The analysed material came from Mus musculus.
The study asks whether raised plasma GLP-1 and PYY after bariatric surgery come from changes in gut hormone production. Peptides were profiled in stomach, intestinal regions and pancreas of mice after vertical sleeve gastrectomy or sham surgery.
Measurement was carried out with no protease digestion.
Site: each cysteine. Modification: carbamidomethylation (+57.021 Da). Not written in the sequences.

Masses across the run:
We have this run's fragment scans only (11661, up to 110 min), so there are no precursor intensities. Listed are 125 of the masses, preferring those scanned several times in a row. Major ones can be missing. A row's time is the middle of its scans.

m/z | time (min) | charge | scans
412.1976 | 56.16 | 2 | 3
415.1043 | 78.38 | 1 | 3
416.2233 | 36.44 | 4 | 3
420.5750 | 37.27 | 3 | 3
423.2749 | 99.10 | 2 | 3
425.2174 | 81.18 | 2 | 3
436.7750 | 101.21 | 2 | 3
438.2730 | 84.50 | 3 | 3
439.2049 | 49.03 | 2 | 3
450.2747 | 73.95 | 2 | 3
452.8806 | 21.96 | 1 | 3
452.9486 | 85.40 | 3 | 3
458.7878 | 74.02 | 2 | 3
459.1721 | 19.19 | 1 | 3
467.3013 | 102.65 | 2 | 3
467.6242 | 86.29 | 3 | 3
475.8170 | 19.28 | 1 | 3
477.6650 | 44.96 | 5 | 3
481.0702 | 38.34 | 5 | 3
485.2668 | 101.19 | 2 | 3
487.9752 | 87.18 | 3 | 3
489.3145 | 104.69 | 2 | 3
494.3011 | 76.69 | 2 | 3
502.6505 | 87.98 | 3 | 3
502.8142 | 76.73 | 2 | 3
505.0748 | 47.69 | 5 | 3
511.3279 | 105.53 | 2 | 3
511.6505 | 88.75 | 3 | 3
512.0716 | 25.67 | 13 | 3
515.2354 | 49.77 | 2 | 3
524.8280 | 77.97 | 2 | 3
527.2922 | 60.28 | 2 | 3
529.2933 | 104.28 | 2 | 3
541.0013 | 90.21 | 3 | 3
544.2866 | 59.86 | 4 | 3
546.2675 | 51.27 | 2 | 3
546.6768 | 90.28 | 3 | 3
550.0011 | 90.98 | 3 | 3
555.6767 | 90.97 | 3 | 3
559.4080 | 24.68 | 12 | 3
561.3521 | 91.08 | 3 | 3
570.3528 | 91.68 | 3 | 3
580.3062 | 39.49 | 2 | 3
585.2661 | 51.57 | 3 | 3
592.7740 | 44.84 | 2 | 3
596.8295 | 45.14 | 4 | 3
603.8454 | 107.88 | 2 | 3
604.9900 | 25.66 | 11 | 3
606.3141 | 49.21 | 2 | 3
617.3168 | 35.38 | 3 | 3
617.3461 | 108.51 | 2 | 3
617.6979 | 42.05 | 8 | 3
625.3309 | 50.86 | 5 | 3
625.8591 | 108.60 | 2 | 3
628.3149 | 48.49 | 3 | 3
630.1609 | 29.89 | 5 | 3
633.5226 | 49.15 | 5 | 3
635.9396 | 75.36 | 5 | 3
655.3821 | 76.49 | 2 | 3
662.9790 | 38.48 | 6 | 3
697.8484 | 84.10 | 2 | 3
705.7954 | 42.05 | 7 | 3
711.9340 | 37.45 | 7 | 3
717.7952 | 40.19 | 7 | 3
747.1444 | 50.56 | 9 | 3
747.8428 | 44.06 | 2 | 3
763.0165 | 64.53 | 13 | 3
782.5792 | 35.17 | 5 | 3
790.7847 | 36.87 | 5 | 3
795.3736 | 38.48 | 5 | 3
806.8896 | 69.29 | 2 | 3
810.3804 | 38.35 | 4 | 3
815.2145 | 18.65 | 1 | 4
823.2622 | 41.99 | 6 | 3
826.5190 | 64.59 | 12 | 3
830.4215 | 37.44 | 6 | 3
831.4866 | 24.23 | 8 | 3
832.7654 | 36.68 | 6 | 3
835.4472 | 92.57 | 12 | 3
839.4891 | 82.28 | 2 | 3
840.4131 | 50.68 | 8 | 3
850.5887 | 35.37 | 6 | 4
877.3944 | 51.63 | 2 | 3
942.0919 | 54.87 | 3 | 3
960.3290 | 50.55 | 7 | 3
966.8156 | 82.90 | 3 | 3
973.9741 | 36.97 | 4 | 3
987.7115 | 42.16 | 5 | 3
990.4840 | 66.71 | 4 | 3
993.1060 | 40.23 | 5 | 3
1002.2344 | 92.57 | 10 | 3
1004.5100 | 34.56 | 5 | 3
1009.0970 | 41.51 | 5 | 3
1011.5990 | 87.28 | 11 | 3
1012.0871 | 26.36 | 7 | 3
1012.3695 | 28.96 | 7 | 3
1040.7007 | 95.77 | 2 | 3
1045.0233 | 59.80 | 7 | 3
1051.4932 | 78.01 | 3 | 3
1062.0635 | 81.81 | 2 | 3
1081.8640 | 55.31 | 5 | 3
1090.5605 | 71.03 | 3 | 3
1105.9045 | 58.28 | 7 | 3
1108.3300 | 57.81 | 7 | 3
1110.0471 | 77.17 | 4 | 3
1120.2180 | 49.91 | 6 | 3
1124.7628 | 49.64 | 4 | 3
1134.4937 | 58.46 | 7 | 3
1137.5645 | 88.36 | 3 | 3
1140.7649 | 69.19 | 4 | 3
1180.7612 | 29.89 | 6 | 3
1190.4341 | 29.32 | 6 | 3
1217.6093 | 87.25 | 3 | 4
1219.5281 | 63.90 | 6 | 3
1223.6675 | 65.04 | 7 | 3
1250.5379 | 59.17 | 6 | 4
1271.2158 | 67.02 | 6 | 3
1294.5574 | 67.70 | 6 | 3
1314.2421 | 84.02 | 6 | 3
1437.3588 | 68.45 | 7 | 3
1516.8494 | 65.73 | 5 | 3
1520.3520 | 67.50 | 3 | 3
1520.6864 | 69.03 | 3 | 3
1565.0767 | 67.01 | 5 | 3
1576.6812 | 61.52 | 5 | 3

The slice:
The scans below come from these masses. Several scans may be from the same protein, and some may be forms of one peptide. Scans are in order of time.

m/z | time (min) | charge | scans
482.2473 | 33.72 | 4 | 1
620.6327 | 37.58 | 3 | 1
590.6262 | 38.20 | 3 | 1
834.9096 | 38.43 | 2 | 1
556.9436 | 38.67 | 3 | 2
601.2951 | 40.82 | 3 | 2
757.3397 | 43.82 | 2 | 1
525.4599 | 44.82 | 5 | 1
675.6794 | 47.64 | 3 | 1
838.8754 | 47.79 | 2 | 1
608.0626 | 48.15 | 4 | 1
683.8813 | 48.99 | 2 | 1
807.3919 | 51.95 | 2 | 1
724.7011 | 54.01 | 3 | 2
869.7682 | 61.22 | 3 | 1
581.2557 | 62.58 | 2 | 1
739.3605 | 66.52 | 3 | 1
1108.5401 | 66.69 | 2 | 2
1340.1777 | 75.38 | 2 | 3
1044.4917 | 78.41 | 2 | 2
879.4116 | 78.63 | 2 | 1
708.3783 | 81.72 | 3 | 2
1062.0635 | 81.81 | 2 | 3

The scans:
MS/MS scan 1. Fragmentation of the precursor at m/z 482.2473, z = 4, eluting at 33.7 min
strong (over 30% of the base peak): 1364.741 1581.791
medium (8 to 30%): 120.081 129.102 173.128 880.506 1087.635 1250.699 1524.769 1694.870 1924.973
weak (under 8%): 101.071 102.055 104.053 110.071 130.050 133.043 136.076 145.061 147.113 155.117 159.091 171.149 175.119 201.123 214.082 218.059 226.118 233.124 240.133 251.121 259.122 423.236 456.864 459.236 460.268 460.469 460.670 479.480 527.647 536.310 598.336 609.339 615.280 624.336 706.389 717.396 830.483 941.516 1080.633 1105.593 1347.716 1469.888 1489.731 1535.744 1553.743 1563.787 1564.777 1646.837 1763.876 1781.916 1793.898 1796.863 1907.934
Candidates:
1) GSSLGCNYPRKPSVFTR 0.99
Explained peaks: y13 (1581.791) | y11 (1364.741) | y9 (1087.635) | y14 (1694.870) | internal SL-CO (173.128) | y12 (1524.769) | imm. F (120.081) | y10 (1250.699) | imm. Y (136.076) | y15 (1781.916) | y6 (706.389) | y11-NH3 (1347.716) | internal SL (201.123) | y13-NH3 (1564.777) | b3-H2O (214.082) | y13-H2O (1563.787) | internal GC (218.059) | b2 (145.061) | y3 (423.236) | y1 (175.119) | y5 (609.339) | imm. C(cam) (133.043)

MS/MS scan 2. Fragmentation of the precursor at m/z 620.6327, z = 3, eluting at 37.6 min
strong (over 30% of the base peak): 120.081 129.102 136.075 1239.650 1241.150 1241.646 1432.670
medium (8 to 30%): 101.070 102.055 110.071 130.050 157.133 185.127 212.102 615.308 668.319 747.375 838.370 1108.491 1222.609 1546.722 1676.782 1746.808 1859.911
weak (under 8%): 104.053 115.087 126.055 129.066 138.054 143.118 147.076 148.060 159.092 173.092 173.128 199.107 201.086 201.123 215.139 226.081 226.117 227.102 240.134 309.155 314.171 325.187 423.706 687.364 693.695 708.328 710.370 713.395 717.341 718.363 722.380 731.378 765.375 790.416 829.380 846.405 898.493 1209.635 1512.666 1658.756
Candidates:
1) LAENPNLFDDRENKGQ 0.99
Explained peaks: y12 (1432.670) | imm. F (120.081) | y13 (1546.722) | a2 (157.133) | b2 (185.127) | imm. E (102.055) | y15 (1746.808) | imm. Q (101.070) | y1-NH3 (130.050) | y11^2 (668.319) | y9 (1108.491) | y12-NH3^2 (708.328) | y1-H2O (129.066) | y1 (147.076) | y14-NH3 (1658.756) | y7^2 (423.706) | y7-NH3 (829.380) | y6 (731.378) | internal PNL (325.187) | b3 (314.171) | y7 (846.405)

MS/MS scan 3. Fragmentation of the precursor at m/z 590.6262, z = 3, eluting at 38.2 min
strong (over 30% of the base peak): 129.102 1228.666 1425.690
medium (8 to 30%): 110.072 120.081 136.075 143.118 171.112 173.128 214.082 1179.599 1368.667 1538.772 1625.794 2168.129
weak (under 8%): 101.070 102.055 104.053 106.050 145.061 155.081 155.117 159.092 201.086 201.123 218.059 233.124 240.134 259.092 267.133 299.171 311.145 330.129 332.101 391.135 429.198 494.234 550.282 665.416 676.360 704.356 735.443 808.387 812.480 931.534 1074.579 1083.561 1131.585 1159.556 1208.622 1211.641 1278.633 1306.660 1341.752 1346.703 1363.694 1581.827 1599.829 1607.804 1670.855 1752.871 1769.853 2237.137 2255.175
Relative to scan 1, the neutral mass is about 156.10 Da lighter. Recurring here: scan 1's b2. Moved by the same mass: scan 1's y3 to 267.133 (y2 here), y6 to 550.282 (y5 here), y9 to 931.534 (y8 here), y12 to 1368.667 (y11 here), y13 to 1425.690 (y12 here).
Candidates:
1) GSSLGCNYPRKPSVFT 0.99
Explained peaks: y12 (1425.690) | y14 (1625.794) | y13 (1538.772) | imm. F (120.081) | internal SL-CO (173.128) | y11 (1368.667) | imm. Y (136.075) | b3-H2O (214.082) | y8 (931.534) | b2 (145.061) | p (1769.853) | y14-H2O (1607.804) | y1-H2O (102.055) | y2 (267.133) | internal SL (201.123) | internal GC (218.059) | internal GCN (332.101) | y5 (550.282)
Probable second peptide in the scan: VAEEIPGPNQPLYSKK (3+, m/z 590.65): b2 (171.112) | b4 (429.198) | y11 (1228.666) | y12 (1341.752) | y14 (1599.829)

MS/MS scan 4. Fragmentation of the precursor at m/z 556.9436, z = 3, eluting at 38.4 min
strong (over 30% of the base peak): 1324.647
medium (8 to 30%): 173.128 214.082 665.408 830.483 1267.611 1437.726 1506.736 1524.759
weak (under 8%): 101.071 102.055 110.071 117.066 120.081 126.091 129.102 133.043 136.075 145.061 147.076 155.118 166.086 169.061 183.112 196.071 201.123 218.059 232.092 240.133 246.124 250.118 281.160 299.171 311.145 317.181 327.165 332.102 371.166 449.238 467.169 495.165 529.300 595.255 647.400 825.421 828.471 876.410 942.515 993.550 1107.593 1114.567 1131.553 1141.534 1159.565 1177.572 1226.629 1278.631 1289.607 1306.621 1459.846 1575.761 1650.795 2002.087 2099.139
Against scan 3, this peptide measures about 101.05 Da lighter. The peaks in common include scan 3's b2. Moved by the same mass: that scan's y2 to 166.086 (y1 here), y5 to 449.238 (y4 here), y8 to 830.483 (y7 here), y11 to 1267.611 (y10 here), y12 to 1324.647 (y11 here).
Candidates:
1) GSSLGCNYPRKPSVF 0.99
Explained peaks: y11 (1324.647) | y12 (1437.726) | y13 (1524.759) | y10 (1267.611) | y7 (830.483) | internal SL-CO (173.128) | y13-H2O (1506.736) | b3-H2O (214.082) | internal PRKPSV (665.408) | y9 (1107.593) | b2 (145.061) | a2 (117.066) | imm. F (120.081) | internal GC (218.059) | y8 (993.550) | imm. Y (136.075) | internal SL (201.123) | internal GCN (332.102) | y1 (166.086) | y4 (449.238) | y11-H2O (1306.621) | b4-H2O (327.165) | b3 (232.092) | internal GCNY (495.165) | imm. C(cam) (133.043) | internal SL-H2O (183.112)

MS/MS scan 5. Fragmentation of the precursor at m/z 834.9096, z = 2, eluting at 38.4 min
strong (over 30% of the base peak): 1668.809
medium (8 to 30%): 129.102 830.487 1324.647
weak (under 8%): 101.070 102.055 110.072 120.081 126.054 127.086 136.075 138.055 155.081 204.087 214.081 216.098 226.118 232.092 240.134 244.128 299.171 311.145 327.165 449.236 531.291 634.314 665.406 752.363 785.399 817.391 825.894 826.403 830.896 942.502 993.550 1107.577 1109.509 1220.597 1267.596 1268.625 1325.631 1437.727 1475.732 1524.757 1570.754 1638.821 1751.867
The same neutral mass as scan 4, at another charge and at about the same time. The peaks in common include that scan's b3, y4, y7, y8, y11, y12 and y13.
Candidates:
1) GSSLGCNYPRKPSVF 0.99
Explained peaks: p (1668.809) | y11 (1324.647) | y7 (830.487) | y12 (1437.727) | b3-H2O (214.081) | y13 (1524.757) | p-NH3^2 (826.403) | internal PRKPSV (665.406) | y8 (993.550) | y4 (449.236) | b3 (232.092) | imm. F (120.081) | b14^2 (752.363) | imm. Y (136.075) | y10^2 (634.314) | b4-H2O (327.165) | p-H2O^2 (825.894)

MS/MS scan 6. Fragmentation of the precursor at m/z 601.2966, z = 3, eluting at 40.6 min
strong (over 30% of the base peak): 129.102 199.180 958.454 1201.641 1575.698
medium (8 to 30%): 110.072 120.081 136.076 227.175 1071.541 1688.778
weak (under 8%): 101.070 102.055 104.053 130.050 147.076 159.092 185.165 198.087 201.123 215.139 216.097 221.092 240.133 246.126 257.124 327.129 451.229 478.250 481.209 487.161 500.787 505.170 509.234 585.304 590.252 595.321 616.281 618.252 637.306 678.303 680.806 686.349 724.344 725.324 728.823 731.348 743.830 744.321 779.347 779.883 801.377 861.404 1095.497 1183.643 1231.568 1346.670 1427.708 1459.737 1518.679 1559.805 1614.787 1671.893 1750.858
Candidates:
1) IIGGTECIPHSRPYMA 0.99
Explained peaks: y8 (958.454) | y14 (1575.698) | a2 (199.180) | imm. Y (136.076) | b2 (227.175) | y9 (1071.541) | y15 (1688.778) | imm. H (110.072) | y6 (724.344) | y10 (1231.568) | imm. E (102.055) | y7 (861.404) | y14-H2O^2 (779.347) | b7 (731.348) | y13 (1518.679) | y4 (481.209) | internal GGT (216.097) | imm. M (104.053) | y10^2 (616.281) | internal GGT-H2O (198.087) | internal PHSR (478.250) | y5 (637.306) | y2 (221.092) | y11^2 (680.806)

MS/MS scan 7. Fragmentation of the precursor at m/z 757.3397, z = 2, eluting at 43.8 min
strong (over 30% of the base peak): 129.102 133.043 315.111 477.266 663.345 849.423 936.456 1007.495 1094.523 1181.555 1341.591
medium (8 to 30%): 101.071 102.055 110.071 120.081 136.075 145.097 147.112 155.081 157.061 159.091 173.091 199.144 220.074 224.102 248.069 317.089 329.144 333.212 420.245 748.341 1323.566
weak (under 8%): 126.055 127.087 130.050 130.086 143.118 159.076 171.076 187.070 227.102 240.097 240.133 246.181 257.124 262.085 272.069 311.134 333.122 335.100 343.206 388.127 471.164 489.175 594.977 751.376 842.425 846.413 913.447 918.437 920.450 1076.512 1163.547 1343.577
Candidates:
1) ATCSSASWWGSSVK 0.99
Explained peaks: y11 (1181.555) | y8 (936.456) | y10 (1094.523) | y9 (1007.495) | y6 (663.345) | y12 (1341.591) | y1-H2O (129.102) | y5 (477.266) | imm. C(cam) (133.043) | y7 (849.423) | b3-H2O (315.111) | b2 (173.091) | a2 (145.097) | y4 (420.245) | internal CS (248.069) | y12-H2O (1323.566) | y1 (147.112) | y3 (333.212) | p-H2O^2 (748.341) | internal CS-CO (220.074) | b2-H2O (155.081) | internal CSS-H2O (317.089) | imm. W (159.091) | internal TC (262.085) | b3 (333.122) | y8-H2O (918.437) | b5-H2O (489.175) | y11-H2O (1163.547) | y1-NH3 (130.086) | internal CSS (335.100) | y10-H2O (1076.512) | y2 (246.181) | internal SA (159.076)

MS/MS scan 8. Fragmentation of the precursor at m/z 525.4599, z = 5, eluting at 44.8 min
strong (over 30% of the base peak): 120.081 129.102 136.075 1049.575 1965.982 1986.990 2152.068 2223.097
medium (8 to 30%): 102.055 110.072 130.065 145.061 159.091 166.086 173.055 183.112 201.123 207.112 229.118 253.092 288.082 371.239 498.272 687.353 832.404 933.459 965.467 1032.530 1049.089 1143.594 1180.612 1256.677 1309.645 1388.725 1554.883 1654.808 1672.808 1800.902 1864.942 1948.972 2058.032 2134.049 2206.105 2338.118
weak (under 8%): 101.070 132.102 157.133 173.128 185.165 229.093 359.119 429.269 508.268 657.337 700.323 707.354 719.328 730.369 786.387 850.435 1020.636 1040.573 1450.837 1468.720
Candidates:
1) LDGDAWTNRWVESKHKSDFGKF 0.99
Explained peaks: y16 (1965.982) | y17 (2152.068) | y18 (2223.097) | imm. F (120.081) | imm. W (159.091) | a2 (201.123) | internal DGD (288.082) | y15 (1864.942) | y8 (965.467) | y17-H2O (2134.049) | internal DG (173.055) | y19 (2338.118) | imm. H (110.072) | y16-NH3 (1948.972) | b2 (229.118) | y10 (1180.612) | y11 (1309.645) | imm. E (102.055) | y18-NH3 (2206.105) | internal DG-CO (145.061) | y4 (498.272) | y1 (166.086) | y6 (700.323) | internal DGDA (359.119)

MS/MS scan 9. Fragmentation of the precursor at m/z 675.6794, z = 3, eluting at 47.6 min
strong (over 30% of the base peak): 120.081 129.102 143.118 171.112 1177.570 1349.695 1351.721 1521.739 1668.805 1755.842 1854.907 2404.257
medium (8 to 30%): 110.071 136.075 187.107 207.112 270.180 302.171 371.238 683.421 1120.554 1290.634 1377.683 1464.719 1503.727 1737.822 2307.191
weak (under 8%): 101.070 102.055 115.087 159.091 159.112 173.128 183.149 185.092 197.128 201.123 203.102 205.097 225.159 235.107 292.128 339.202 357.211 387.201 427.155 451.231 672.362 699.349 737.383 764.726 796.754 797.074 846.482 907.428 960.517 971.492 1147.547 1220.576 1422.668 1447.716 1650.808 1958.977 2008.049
Candidates:
1) GIVSFGSSLGCNYPRKPSV 0.99
Explained peaks: y16 (1755.842) | y14 (1521.739) | y15 (1668.805) | y10 (1177.570) | a2 (143.118) | imm. F (120.081) | y17 (1854.907) | b2 (171.112) | y13 (1464.719) | y12 (1377.683) | y6 (683.421) | imm. Y (136.075) | y14-H2O (1503.727) | internal SF-CO (207.112) | y16-H2O (1737.822) | b3 (270.180) | y9 (1120.554) | y3 (302.171) | y2-H2O (187.107) | y15-H2O (1650.808) | y7 (846.482) | internal SL (201.123) | y8 (960.517) | internal SFG (292.128) | internal SL-CO (173.128) | internal SF (235.107) | internal PS (185.092) | internal FG (205.097) | b4 (357.211) | b4-H2O (339.202)

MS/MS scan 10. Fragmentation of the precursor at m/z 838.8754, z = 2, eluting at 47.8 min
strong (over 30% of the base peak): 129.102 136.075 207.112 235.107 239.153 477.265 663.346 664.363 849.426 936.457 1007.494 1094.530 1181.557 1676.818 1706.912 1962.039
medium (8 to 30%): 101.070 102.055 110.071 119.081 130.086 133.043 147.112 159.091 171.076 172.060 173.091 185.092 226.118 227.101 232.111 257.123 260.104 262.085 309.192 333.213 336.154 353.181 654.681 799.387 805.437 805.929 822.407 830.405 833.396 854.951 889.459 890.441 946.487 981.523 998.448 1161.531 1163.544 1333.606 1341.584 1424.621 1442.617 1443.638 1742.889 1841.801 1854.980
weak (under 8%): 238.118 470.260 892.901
Compared with scan 7, this peptide measures about 163.07 Da heavier. Recurring here: scan 7's y5, y6, y7, y8, y9, y10, y11 and y12. Moved by the same mass: scan 7's b2 to 336.154 (b3 here).
Candidates:
1) YATCSSASWWGSSVK 0.99
Explained peaks: y11 (1181.557) | y1-H2O (129.102) | imm. Y (136.075) | y8 (936.457) | y10 (1094.530) | b2 (235.107) | y5 (477.265) | y9 (1007.494) | y6 (663.346) | y7 (849.426) | a2 (207.112) | y12 (1341.584) | y13 (1442.617) | internal TC (262.085) | imm. C(cam) (133.043) | internal AT (173.091) | y13-H2O (1424.621) | b3 (336.154) | y1 (147.112) | imm. W (159.091) | y11-H2O (1163.544) | y1-NH3 (130.086) | y3 (333.213)

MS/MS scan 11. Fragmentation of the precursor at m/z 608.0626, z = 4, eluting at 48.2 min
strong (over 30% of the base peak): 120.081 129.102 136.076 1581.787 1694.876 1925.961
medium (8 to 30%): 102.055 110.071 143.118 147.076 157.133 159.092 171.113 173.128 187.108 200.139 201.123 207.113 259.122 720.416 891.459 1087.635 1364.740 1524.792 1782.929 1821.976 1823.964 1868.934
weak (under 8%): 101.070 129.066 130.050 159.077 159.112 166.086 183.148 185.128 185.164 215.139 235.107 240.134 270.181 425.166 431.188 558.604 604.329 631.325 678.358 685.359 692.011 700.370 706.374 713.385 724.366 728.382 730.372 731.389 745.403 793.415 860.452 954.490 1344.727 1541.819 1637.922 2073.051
Relative to scan 9, the neutral mass is about 404.20 Da heavier. Shared peaks include that scan's b2 and b3. Moved by the same mass: that scan's y6 to 1087.635 (y9 here), y8 to 1364.740 (y11 here), y10 to 1581.787 (y13 here), y13 to 1868.934 (y16 here), y14 to 1925.961 (y17 here).
Candidates:
1) GIVSFGSSLGCNYPRKPSVFTR 0.99
Explained peaks: y13 (1581.787) | y17 (1925.961) | imm. F (120.081) | y14 (1694.876) | imm. Y (136.076) | internal SF-CO (207.113) | a2 (143.118) | y16 (1868.934) | y15^2 (891.459) | b2 (171.113) | y9 (1087.635) | internal VS (187.108) | y11 (1364.740) | internal SL (201.123) | internal SL-CO (173.128) | internal VS-CO (159.112) | internal SF (235.107) | b3 (270.181)

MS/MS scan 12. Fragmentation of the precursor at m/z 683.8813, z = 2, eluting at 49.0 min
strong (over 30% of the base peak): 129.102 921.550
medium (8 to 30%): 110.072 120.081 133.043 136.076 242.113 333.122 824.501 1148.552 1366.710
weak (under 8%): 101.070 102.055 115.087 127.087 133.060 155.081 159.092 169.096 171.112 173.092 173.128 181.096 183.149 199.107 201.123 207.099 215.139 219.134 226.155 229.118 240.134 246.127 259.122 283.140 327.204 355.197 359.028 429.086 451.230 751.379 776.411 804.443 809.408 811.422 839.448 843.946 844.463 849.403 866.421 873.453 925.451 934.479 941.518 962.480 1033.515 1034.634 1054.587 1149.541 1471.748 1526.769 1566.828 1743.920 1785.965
Candidates:
1) TACLPPAGTILPR 0.90
Explained peaks: y9 (921.550) | imm. C(cam) (133.043) | b3 (333.122) | y8 (824.501) | b2 (173.092) | b2-H2O (155.081) | y10 (1034.634)

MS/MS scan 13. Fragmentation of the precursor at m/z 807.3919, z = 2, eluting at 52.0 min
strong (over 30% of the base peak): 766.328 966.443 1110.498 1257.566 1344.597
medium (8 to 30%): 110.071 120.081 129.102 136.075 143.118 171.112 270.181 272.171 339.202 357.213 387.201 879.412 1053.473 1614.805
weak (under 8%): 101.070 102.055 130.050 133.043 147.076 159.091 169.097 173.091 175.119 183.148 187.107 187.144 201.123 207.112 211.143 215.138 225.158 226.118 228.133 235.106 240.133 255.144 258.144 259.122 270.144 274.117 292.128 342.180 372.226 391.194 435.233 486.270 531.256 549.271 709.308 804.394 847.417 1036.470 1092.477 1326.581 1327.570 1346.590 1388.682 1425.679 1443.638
Relative to scan 9, the neutral mass is about 411.25 Da lighter. The peaks in common include scan 9's b2, b3 and b4. Moved by the same mass: that scan's y6 to 272.171 (y2 here), y7 to 435.233 (y3 here), y8 to 549.271 (y4 here), y9 to 709.308 (y5 here), y10 to 766.328 (y6 here).
Candidates:
1) GIVSFGSSLGCNYPR 0.99
Explained peaks: y10 (1110.498) | y6 (766.328) | y12 (1344.597) | y11 (1257.566) | y8 (966.443) | y9 (1053.473) | b2 (171.112) | y7 (879.412) | imm. F (120.081) | a2 (143.118) | y2 (272.171) | imm. Y (136.075) | b3 (270.181) | b4-H2O (339.202) | b4 (357.213) | internal VS (187.107) | internal SF-CO (207.112) | y5 (709.308) | y3 (435.233) | y10-H2O (1092.477) | y4 (549.271) | internal SF (235.106) | internal SFG (292.128) | y1 (175.119) | internal SLG-H2O (240.133) | y12-NH3 (1327.570) | y12-H2O (1326.581) | internal SFG-H2O (274.117) | internal VS-H2O (169.097) | internal SL (201.123) | imm. C(cam) (133.043) | internal VSFG (391.194) | b5-H2O (486.270) | internal SLG (258.144) | y2-NH3 (255.144)

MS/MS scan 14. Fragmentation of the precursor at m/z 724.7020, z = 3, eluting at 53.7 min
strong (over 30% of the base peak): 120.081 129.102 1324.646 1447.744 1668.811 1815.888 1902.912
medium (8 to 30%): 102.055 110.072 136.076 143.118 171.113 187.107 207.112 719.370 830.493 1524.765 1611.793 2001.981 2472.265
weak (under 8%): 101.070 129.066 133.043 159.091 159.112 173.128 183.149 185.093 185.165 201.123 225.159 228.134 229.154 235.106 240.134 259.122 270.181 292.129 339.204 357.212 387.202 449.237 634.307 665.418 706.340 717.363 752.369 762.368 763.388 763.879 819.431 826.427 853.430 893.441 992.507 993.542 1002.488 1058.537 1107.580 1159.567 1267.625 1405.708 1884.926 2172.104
Relative to scan 9, this peptide measures about 147.07 Da heavier. Shared peaks include scan 9's b2, b3 and b4. Shifted by that mass: that scan's y3 to 449.237 (y4 here), y6 to 830.493 (y7 here), y7 to 993.542 (y8 here), y9 to 1267.625 (y10 here), y10 to 1324.646 (y11 here).
Candidates:
1) GIVSFGSSLGCNYPRKPSVF 0.99
Explained peaks: y15 (1668.811) | y17 (1902.912) | y16 (1815.888) | y11 (1324.646) | imm. F (120.081) | a2 (143.118) | y14 (1611.793) | b2 (171.113) | imm. Y (136.076) | y7 (830.493) | y13 (1524.765) | y18 (2001.981) | y12^2 (719.370) | internal SF-CO (207.112) | internal VS (187.107) | b3 (270.181) | y4 (449.237) | internal SL (201.123) | y8 (993.542) | internal SL-CO (173.128) | b4-H2O (339.204) | b4 (357.212) | internal SFG (292.129) | y10 (1267.625) | imm. C(cam) (133.043) | internal SF (235.106) | internal PS (185.093) | b16-H2O^2 (853.430) | internal VS-CO (159.112) | b8-H2O (717.363)

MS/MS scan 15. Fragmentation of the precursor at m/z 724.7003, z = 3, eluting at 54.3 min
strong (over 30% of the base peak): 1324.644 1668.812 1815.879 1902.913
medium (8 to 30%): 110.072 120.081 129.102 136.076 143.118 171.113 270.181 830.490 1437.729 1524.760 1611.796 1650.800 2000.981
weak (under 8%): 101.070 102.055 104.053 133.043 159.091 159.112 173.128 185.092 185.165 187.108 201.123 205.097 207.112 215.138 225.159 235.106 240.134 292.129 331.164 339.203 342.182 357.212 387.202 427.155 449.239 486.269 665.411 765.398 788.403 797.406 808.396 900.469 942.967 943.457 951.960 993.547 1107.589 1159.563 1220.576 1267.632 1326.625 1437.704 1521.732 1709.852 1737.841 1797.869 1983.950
The same precursor as scan 14. Recurring here: that scan's y8, y10, y11, y13, y14, y15, y16 and y17.
Candidates:
1) GIVSFGSSLGCNYPRKPSVF 0.99
Explained peaks: y15 (1668.812) | y17 (1902.913) | y16 (1815.879) | y11 (1324.644) | y14 (1611.796) | y13 (1524.760) | a2 (143.118) | imm. F (120.081) | b2 (171.113) | y12 (1437.729) | y7 (830.490) | imm. Y (136.076) | y15-H2O (1650.800) | b3 (270.181) | y10 (1267.632) | internal SF-CO (207.112) | internal VS (187.108) | y4 (449.239) | b4 (357.212) | y8 (993.547) | y9 (1107.589) | internal SFG (292.129) | internal VS-CO (159.112) | internal PRKPSV (665.411) | y16-H2O (1797.869) | b4-H2O (339.203) | internal SF (235.106) | internal SL-CO (173.128) | y17^2 (951.960) | internal SL (201.123) | internal PS (185.092) | imm. C(cam) (133.043) | internal FG (205.097) | b5-H2O (486.269)

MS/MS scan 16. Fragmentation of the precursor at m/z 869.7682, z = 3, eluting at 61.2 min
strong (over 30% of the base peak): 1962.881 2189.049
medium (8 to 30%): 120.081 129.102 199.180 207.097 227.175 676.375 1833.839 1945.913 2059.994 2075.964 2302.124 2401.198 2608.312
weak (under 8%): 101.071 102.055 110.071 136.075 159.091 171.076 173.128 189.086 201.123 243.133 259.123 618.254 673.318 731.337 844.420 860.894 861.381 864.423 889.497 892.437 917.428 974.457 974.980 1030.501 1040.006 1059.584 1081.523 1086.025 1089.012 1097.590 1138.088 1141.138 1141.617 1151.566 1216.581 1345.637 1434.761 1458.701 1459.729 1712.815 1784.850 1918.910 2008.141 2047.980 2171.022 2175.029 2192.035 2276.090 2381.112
Compared with scan 6, this peptide measures about 805.41 Da heavier. Shared peaks include that scan's b2 and b7. Shifted by that mass: that scan's y14 to 2381.112 (y21 here).
Candidates:
1) IIGGTECIPHSRPYMAYLEIVTS 0.90
Explained peaks: b19 (2189.049) | b20 (2302.124) | a2 (199.180) | y2 (207.097) | b18 (2059.994) | b21 (2401.198) | b2 (227.175) | internal VT (201.123) | imm. Y (136.075) | imm. H (110.071) | y2-H2O (189.086) | b8 (844.420) | imm. E (102.055) | internal VT-CO (173.128) | b15 (1712.815) | b19-H2O (2171.022) | b16^2 (892.437) | b20^2 (1151.566) | y21 (2381.112) | b7 (731.337) | internal LE (243.133) | b18^2 (1030.501) | b19-H2O^2 (1086.025)

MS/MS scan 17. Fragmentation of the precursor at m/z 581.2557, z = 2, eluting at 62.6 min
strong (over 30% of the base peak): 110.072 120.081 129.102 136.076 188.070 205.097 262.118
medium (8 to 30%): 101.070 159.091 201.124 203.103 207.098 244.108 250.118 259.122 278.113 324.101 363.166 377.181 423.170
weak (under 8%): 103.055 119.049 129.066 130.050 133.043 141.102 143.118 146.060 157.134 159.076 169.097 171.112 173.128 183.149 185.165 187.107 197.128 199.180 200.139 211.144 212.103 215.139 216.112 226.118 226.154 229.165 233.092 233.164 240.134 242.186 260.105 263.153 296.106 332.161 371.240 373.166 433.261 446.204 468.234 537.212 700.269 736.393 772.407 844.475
Candidates:
1) NYVCYVTGW 0.98
Explained peaks: y1 (205.097) | imm. Y (136.076) | y2 (262.118) | imm. W (159.091) | a2 (250.118) | b3 (377.181) | internal YVC (423.170) | b2 (278.113) | y2-H2O (244.108) | y3 (363.166) | imm. C(cam) (133.043) | b2-H2O (260.105) | b5 (700.269) | b4 (537.212)

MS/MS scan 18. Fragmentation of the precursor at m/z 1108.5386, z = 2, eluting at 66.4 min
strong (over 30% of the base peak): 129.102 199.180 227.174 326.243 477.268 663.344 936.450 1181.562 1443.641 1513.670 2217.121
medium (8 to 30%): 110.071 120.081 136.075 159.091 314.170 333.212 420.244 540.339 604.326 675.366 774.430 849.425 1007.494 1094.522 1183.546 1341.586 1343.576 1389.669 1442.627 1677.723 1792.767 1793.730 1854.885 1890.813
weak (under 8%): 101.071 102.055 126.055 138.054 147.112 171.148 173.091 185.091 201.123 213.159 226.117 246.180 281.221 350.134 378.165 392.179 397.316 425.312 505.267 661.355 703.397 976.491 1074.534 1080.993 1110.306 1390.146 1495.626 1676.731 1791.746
Relative to scan 10, the neutral mass is about 539.33 Da heavier. Shared peaks include that scan's y6, y7, y8, y9, y10, y11, y12 and y13. Moved by the same mass: that scan's b2 to 774.430 (b7 here).
Candidates:
1) LLVVDYATCSSASWWGSSVK 0.99
Explained peaks: b2 (227.174) | y1-H2O (129.102) | b3 (326.243) | y6 (663.344) | y5 (477.268) | y8 (936.450) | y14 (1513.670) | a2 (199.180) | y11 (1181.562) | y12 (1341.586) | imm. Y (136.075) | y10 (1094.522) | y7 (849.425) | y13 (1442.627) | y17 (1890.813) | internal VVD (314.170) | y9 (1007.494) | imm. W (159.091) | b5 (540.339) | b7 (774.430) | y4 (420.244) | y3 (333.212) | y1 (147.112) | internal LV (213.159) | y16 (1791.746) | a4 (397.316) | internal VDY (378.165) | internal DYA (350.134) | b4 (425.312) | b6 (703.397) | internal AT (173.091) | y15 (1676.731) | y2 (246.180)

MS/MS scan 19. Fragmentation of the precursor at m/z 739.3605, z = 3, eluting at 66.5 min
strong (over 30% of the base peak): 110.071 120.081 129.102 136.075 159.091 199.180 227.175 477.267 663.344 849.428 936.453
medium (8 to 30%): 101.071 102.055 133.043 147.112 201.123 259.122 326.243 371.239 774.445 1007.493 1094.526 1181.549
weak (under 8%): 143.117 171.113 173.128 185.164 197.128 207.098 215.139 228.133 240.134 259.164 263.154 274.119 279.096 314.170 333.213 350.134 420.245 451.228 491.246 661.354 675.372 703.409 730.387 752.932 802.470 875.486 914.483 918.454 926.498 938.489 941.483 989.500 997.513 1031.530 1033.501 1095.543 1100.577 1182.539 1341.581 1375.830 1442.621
The same neutral mass as scan 18, in a different charge state and at about the same time. The peaks in common include that scan's y6, y7, y8, y9, y10, y11, y12 and y13.
Candidates:
1) LLVVDYATCSSASWWGSSVK 0.99
Explained peaks: y1-H2O (129.102) | imm. Y (136.075) | imm. W (159.091) | b2 (227.175) | y6 (663.344) | a2 (199.180) | y8 (936.453) | y5 (477.267) | y7 (849.428) | y9 (1007.493) | imm. C(cam) (133.043) | b3 (326.243) | y11 (1181.549) | y10 (1094.526) | y1 (147.112) | b7 (774.445) | y12 (1341.581) | y4 (420.245) | internal VVD (314.170) | y3 (333.213) | b8 (875.486) | internal SW (274.119) | y13 (1442.621) | y8-H2O (918.454) | b6 (703.409) | internal DY (279.096) | internal DYA (350.134)

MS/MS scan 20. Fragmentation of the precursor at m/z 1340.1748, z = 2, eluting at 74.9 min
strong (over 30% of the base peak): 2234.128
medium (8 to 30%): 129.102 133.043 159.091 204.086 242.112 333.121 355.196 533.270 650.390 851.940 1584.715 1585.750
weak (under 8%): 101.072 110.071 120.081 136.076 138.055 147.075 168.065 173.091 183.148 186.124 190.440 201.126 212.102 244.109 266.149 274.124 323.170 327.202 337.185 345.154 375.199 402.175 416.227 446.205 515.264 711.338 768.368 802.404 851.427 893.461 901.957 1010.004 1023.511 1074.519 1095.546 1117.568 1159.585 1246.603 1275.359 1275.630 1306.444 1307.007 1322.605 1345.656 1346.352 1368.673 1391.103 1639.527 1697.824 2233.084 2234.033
Against scan 12, this peptide measures about 1312.59 Da heavier. Recurring here: that scan's b2 and b3. Moved by the same mass: that scan's y9 to 2234.128 (y20 here).
Candidates:
1) TACLPPAGTILPRNYVCYVTGWGL 0.90
Explained peaks: y20 (2234.128) | b3 (333.121) | imm. C(cam) (133.043) | imm. W (159.091) | y5 (533.270) | y20^2 (1117.568) | imm. Y (136.076) | b4 (446.205) | internal ACL (345.154) | internal TGWG (402.175) | y14 (1697.824) | internal PPA (266.149) | internal GW (244.109) | b2 (173.091) | b7 (711.338) | b8 (768.368) | y5-H2O (515.264) | y3 (375.199) | internal PPAG (323.170)

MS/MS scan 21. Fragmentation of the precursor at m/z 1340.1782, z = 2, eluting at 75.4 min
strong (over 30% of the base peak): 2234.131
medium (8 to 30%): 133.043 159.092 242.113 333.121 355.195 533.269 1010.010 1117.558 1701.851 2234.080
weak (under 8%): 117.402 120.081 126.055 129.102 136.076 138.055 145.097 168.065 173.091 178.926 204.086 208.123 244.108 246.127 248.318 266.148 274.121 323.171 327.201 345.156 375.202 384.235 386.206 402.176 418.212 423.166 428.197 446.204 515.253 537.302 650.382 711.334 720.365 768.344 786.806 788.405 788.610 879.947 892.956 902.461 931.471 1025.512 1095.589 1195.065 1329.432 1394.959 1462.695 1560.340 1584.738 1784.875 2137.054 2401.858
Same precursor as scan 20. Shared peaks include that scan's b2, b3, b4, b7, y3, y5, y20 and y20^2.
Candidates:
1) TACLPPAGTILPRNYVCYVTGWGL 0.90
Explained peaks: y20 (2234.131) | b3 (333.121) | imm. C(cam) (133.043) | imm. W (159.092) | y5 (533.269) | y20^2 (1117.558) | y13 (1584.738) | internal PPA (266.148) | y3 (375.202) | internal ACL (345.156) | y19 (2137.054) | internal TGWG (402.176) | b2 (173.091) | internal PPAGTI (537.302) | internal GW (244.108) | b4 (446.204) | internal CL (274.121) | internal CL-CO (246.127) | internal YVC (423.166) | imm. Y (136.076) | b11 (1095.589) | b4-H2O (428.197) | b7 (711.334) | a4 (418.212) | y5-H2O (515.253) | internal PPAG (323.171) | a2 (145.097)

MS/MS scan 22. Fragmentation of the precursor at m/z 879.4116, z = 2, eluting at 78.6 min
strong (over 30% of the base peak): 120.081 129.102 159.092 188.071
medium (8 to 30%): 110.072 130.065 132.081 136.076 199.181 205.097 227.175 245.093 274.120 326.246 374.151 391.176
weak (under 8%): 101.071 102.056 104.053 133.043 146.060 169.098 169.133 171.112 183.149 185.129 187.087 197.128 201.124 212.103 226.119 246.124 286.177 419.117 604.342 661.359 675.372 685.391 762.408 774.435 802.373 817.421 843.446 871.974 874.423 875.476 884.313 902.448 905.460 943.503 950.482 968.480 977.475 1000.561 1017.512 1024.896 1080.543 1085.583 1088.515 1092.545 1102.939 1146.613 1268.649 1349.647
Against scan 19, this peptide measures about 458.25 Da lighter. The peaks in common include that scan's b2, b3, b7 and b8. Shifted by that mass: scan 19's y6 to 205.097 (y1 here), y7 to 391.176 (y2 here).
Candidates:
1) LLVVDYATCSSASWW 0.90
Explained peaks: imm. W (159.092) | b2 (227.175) | y1 (205.097) | imm. Y (136.076) | y2 (391.176) | internal SW (274.120) | a2 (199.181) | b3 (326.246) | internal SW-CO (246.124) | b7 (774.435) | imm. C(cam) (133.043) | b8 (875.476) | b13-H2O (1349.647) | y1-H2O (187.087) | b9-H2O (1017.512) | b6-H2O (685.391)

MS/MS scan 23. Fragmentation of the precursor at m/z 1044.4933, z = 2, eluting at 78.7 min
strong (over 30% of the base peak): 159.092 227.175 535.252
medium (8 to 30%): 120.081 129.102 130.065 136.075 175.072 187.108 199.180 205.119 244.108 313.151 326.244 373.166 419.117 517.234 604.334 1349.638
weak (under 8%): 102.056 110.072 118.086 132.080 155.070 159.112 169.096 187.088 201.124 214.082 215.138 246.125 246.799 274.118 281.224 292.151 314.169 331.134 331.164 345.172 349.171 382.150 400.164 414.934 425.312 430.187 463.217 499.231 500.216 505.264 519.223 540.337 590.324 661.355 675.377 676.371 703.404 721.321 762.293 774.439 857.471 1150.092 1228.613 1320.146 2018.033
Against scan 19, the neutral mass is about 128.09 Da lighter. Shared peaks include scan 19's b2, b3, b6 and b7. Shifted by that mass: that scan's y3 to 205.119 (y2 here), y4 to 292.151 (y3 here), y5 to 349.171 (y4 here), y6 to 535.252 (y5 here).
Candidates:
1) LLVVDYATCSSASWWGSSV 0.99
Explained peaks: imm. W (159.092) | b2 (227.175) | y5 (535.252) | b3 (326.244) | y2 (205.119) | y2-H2O (187.108) | b13-H2O (1349.638) | a2 (199.180) | imm. Y (136.075) | internal WW (373.166) | internal SS (175.072) | internal WG (244.108) | internal SW (274.118) | y4-H2O (331.164) | b7 (774.439) | b6 (703.404) | b5 (540.337) | internal WW-CO (345.172) | b4 (425.312) | b8-H2O (857.471) | y3 (292.151) | internal WWG (430.187) | y1 (118.086) | internal VVD (314.169) | y4 (349.171) | internal SW-CO (246.125)

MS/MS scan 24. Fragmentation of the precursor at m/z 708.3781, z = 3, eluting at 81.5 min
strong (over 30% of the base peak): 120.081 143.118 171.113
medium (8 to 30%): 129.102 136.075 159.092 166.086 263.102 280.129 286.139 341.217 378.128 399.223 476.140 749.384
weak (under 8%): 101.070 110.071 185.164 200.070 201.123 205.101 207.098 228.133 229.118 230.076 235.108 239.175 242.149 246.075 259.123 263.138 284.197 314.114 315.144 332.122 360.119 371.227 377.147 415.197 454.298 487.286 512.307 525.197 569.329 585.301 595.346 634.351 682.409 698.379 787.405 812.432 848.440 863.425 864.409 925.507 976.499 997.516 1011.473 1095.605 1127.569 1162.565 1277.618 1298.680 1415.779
Candidates:
1) AVLGLDLWQVKSGTIFDNF 0.99
Explained peaks: imm. F (120.081) | a2 (143.118) | b2 (171.113) | internal LGLD (399.223) | imm. W (159.092) | y2-NH3 (263.102) | y1 (166.086) | y3-NH3 (378.128) | y2 (280.129) | internal GLD (286.139) | b4 (341.217) | b3 (284.197) | internal DN (230.076) | b6 (569.329) | b7 (682.409) | internal LD-CO (201.123) | internal WQ (315.144) | b5 (454.298) | imm. Q (101.070) | b10 (1095.605) | internal LD (229.118) | internal QV (228.133) | y10 (1127.569) | y3-H2O (377.147) | y4-NH3 (525.197) | y9-NH3 (1011.473) | internal DLW (415.197)

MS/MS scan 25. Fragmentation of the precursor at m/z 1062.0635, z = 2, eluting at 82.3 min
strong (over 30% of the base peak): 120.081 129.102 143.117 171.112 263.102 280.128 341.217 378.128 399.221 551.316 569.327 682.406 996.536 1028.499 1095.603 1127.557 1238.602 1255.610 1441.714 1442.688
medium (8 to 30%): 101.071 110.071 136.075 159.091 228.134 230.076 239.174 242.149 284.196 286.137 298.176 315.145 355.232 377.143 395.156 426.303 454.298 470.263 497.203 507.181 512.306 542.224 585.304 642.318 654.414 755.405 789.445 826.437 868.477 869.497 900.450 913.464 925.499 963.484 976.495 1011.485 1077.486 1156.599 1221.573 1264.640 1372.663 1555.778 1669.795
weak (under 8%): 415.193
Same neutral mass as scan 24, at another charge. The peaks in common include scan 24's b3, b4, b5, b6, b7, b10, y2 and y10.
Candidates:
1) AVLGLDLWQVKSGTIFDNF 0.99
Explained peaks: y9 (1028.499) | internal LGLD (399.221) | imm. F (120.081) | b2 (171.112) | b6 (569.327) | b4 (341.217) | y12 (1441.714) | a2 (143.117) | y2 (280.128) | y2-NH3 (263.102) | y3-NH3 (378.128) | b9 (996.536) | b7 (682.406) | y11-NH3 (1238.602) | y10 (1127.557) | b10 (1095.603) | y11 (1255.610) | b6-H2O (551.316) | y4 (542.224) | b8 (868.477) | b3 (284.196) | a5 (426.303) | imm. W (159.091) | b5 (454.298) | y14 (1669.795) | y3-H2O (377.143) | a7 (654.414) | internal WQ (315.145) | internal QV (228.134) | internal DN (230.076) | y3 (395.156) | y9-NH3 (1011.485) | imm. Q (101.071) | internal GLD (286.137) | internal DLW (415.193)

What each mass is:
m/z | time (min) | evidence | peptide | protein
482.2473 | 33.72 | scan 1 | GSSLGCNYPRKPSVFTR | Cela2a
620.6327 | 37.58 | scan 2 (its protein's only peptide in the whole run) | LAENPNLFDDRENKGQ | Prr15l (rests on one peptide)
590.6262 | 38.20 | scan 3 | GSSLGCNYPRKPSVFT | Cela2a
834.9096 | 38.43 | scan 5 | GSSLGCNYPRKPSVF | Cela2a
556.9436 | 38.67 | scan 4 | GSSLGCNYPRKPSVF | Cela2a
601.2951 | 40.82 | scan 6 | IIGGTECIPHSRPYMA | Cma1
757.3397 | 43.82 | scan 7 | ATCSSASWWGSSVK | Cela2a
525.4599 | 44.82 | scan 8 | LDGDAWTNRWVESKHKSDFGKF | Calr
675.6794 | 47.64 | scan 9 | GIVSFGSSLGCNYPRKPSV | Cela2a
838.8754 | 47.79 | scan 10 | YATCSSASWWGSSVK | Cela2a
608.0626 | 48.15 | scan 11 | GIVSFGSSLGCNYPRKPSVFTR | Cela2a
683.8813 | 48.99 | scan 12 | TACLPPAGTILPR | Cela2a
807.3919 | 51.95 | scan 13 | GIVSFGSSLGCNYPR | Cela2a
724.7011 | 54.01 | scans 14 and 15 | GIVSFGSSLGCNYPRKPSVF | Cela2a
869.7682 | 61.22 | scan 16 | IIGGTECIPHSRPYMAYLEIVTS | Cma1
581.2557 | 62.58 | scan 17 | NYVCYVTGW | Cela2a
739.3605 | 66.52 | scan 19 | LLVVDYATCSSASWWGSSVK | Cela2a
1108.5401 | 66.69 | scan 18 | LLVVDYATCSSASWWGSSVK | Cela2a
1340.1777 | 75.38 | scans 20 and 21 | TACLPPAGTILPRNYVCYVTGWGL | Cela2a
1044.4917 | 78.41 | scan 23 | LLVVDYATCSSASWWGSSV | Cela2a
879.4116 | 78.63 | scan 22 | LLVVDYATCSSASWW | Cela2a
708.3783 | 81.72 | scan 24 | AVLGLDLWQVKSGTIFDNF | Calr
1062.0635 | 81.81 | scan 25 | AVLGLDLWQVKSGTIFDNF | Calr

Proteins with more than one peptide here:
- Scans 1, 3, 4, 5, 7, 9, 10, 11, 12, 13, 14, 15, 17, 18, 19, 20, 21, 22 and 23: 15 peptides of Chymotrypsin-like elastase family member 2A (Cela2a, P05208). These scans cover residues 141-164, 180-199 and 235-256 of its 271 residues.
- Scans 6 and 16: 2 peptides of Chymase (Cma1, P21844). These scans cover residues 22-44 of its 247 residues.
- Scans 8, 24 and 25: 2 peptides of Calreticulin (Calr, P14211). These scans cover residues 28-49 and 312-330 of its 416 residues.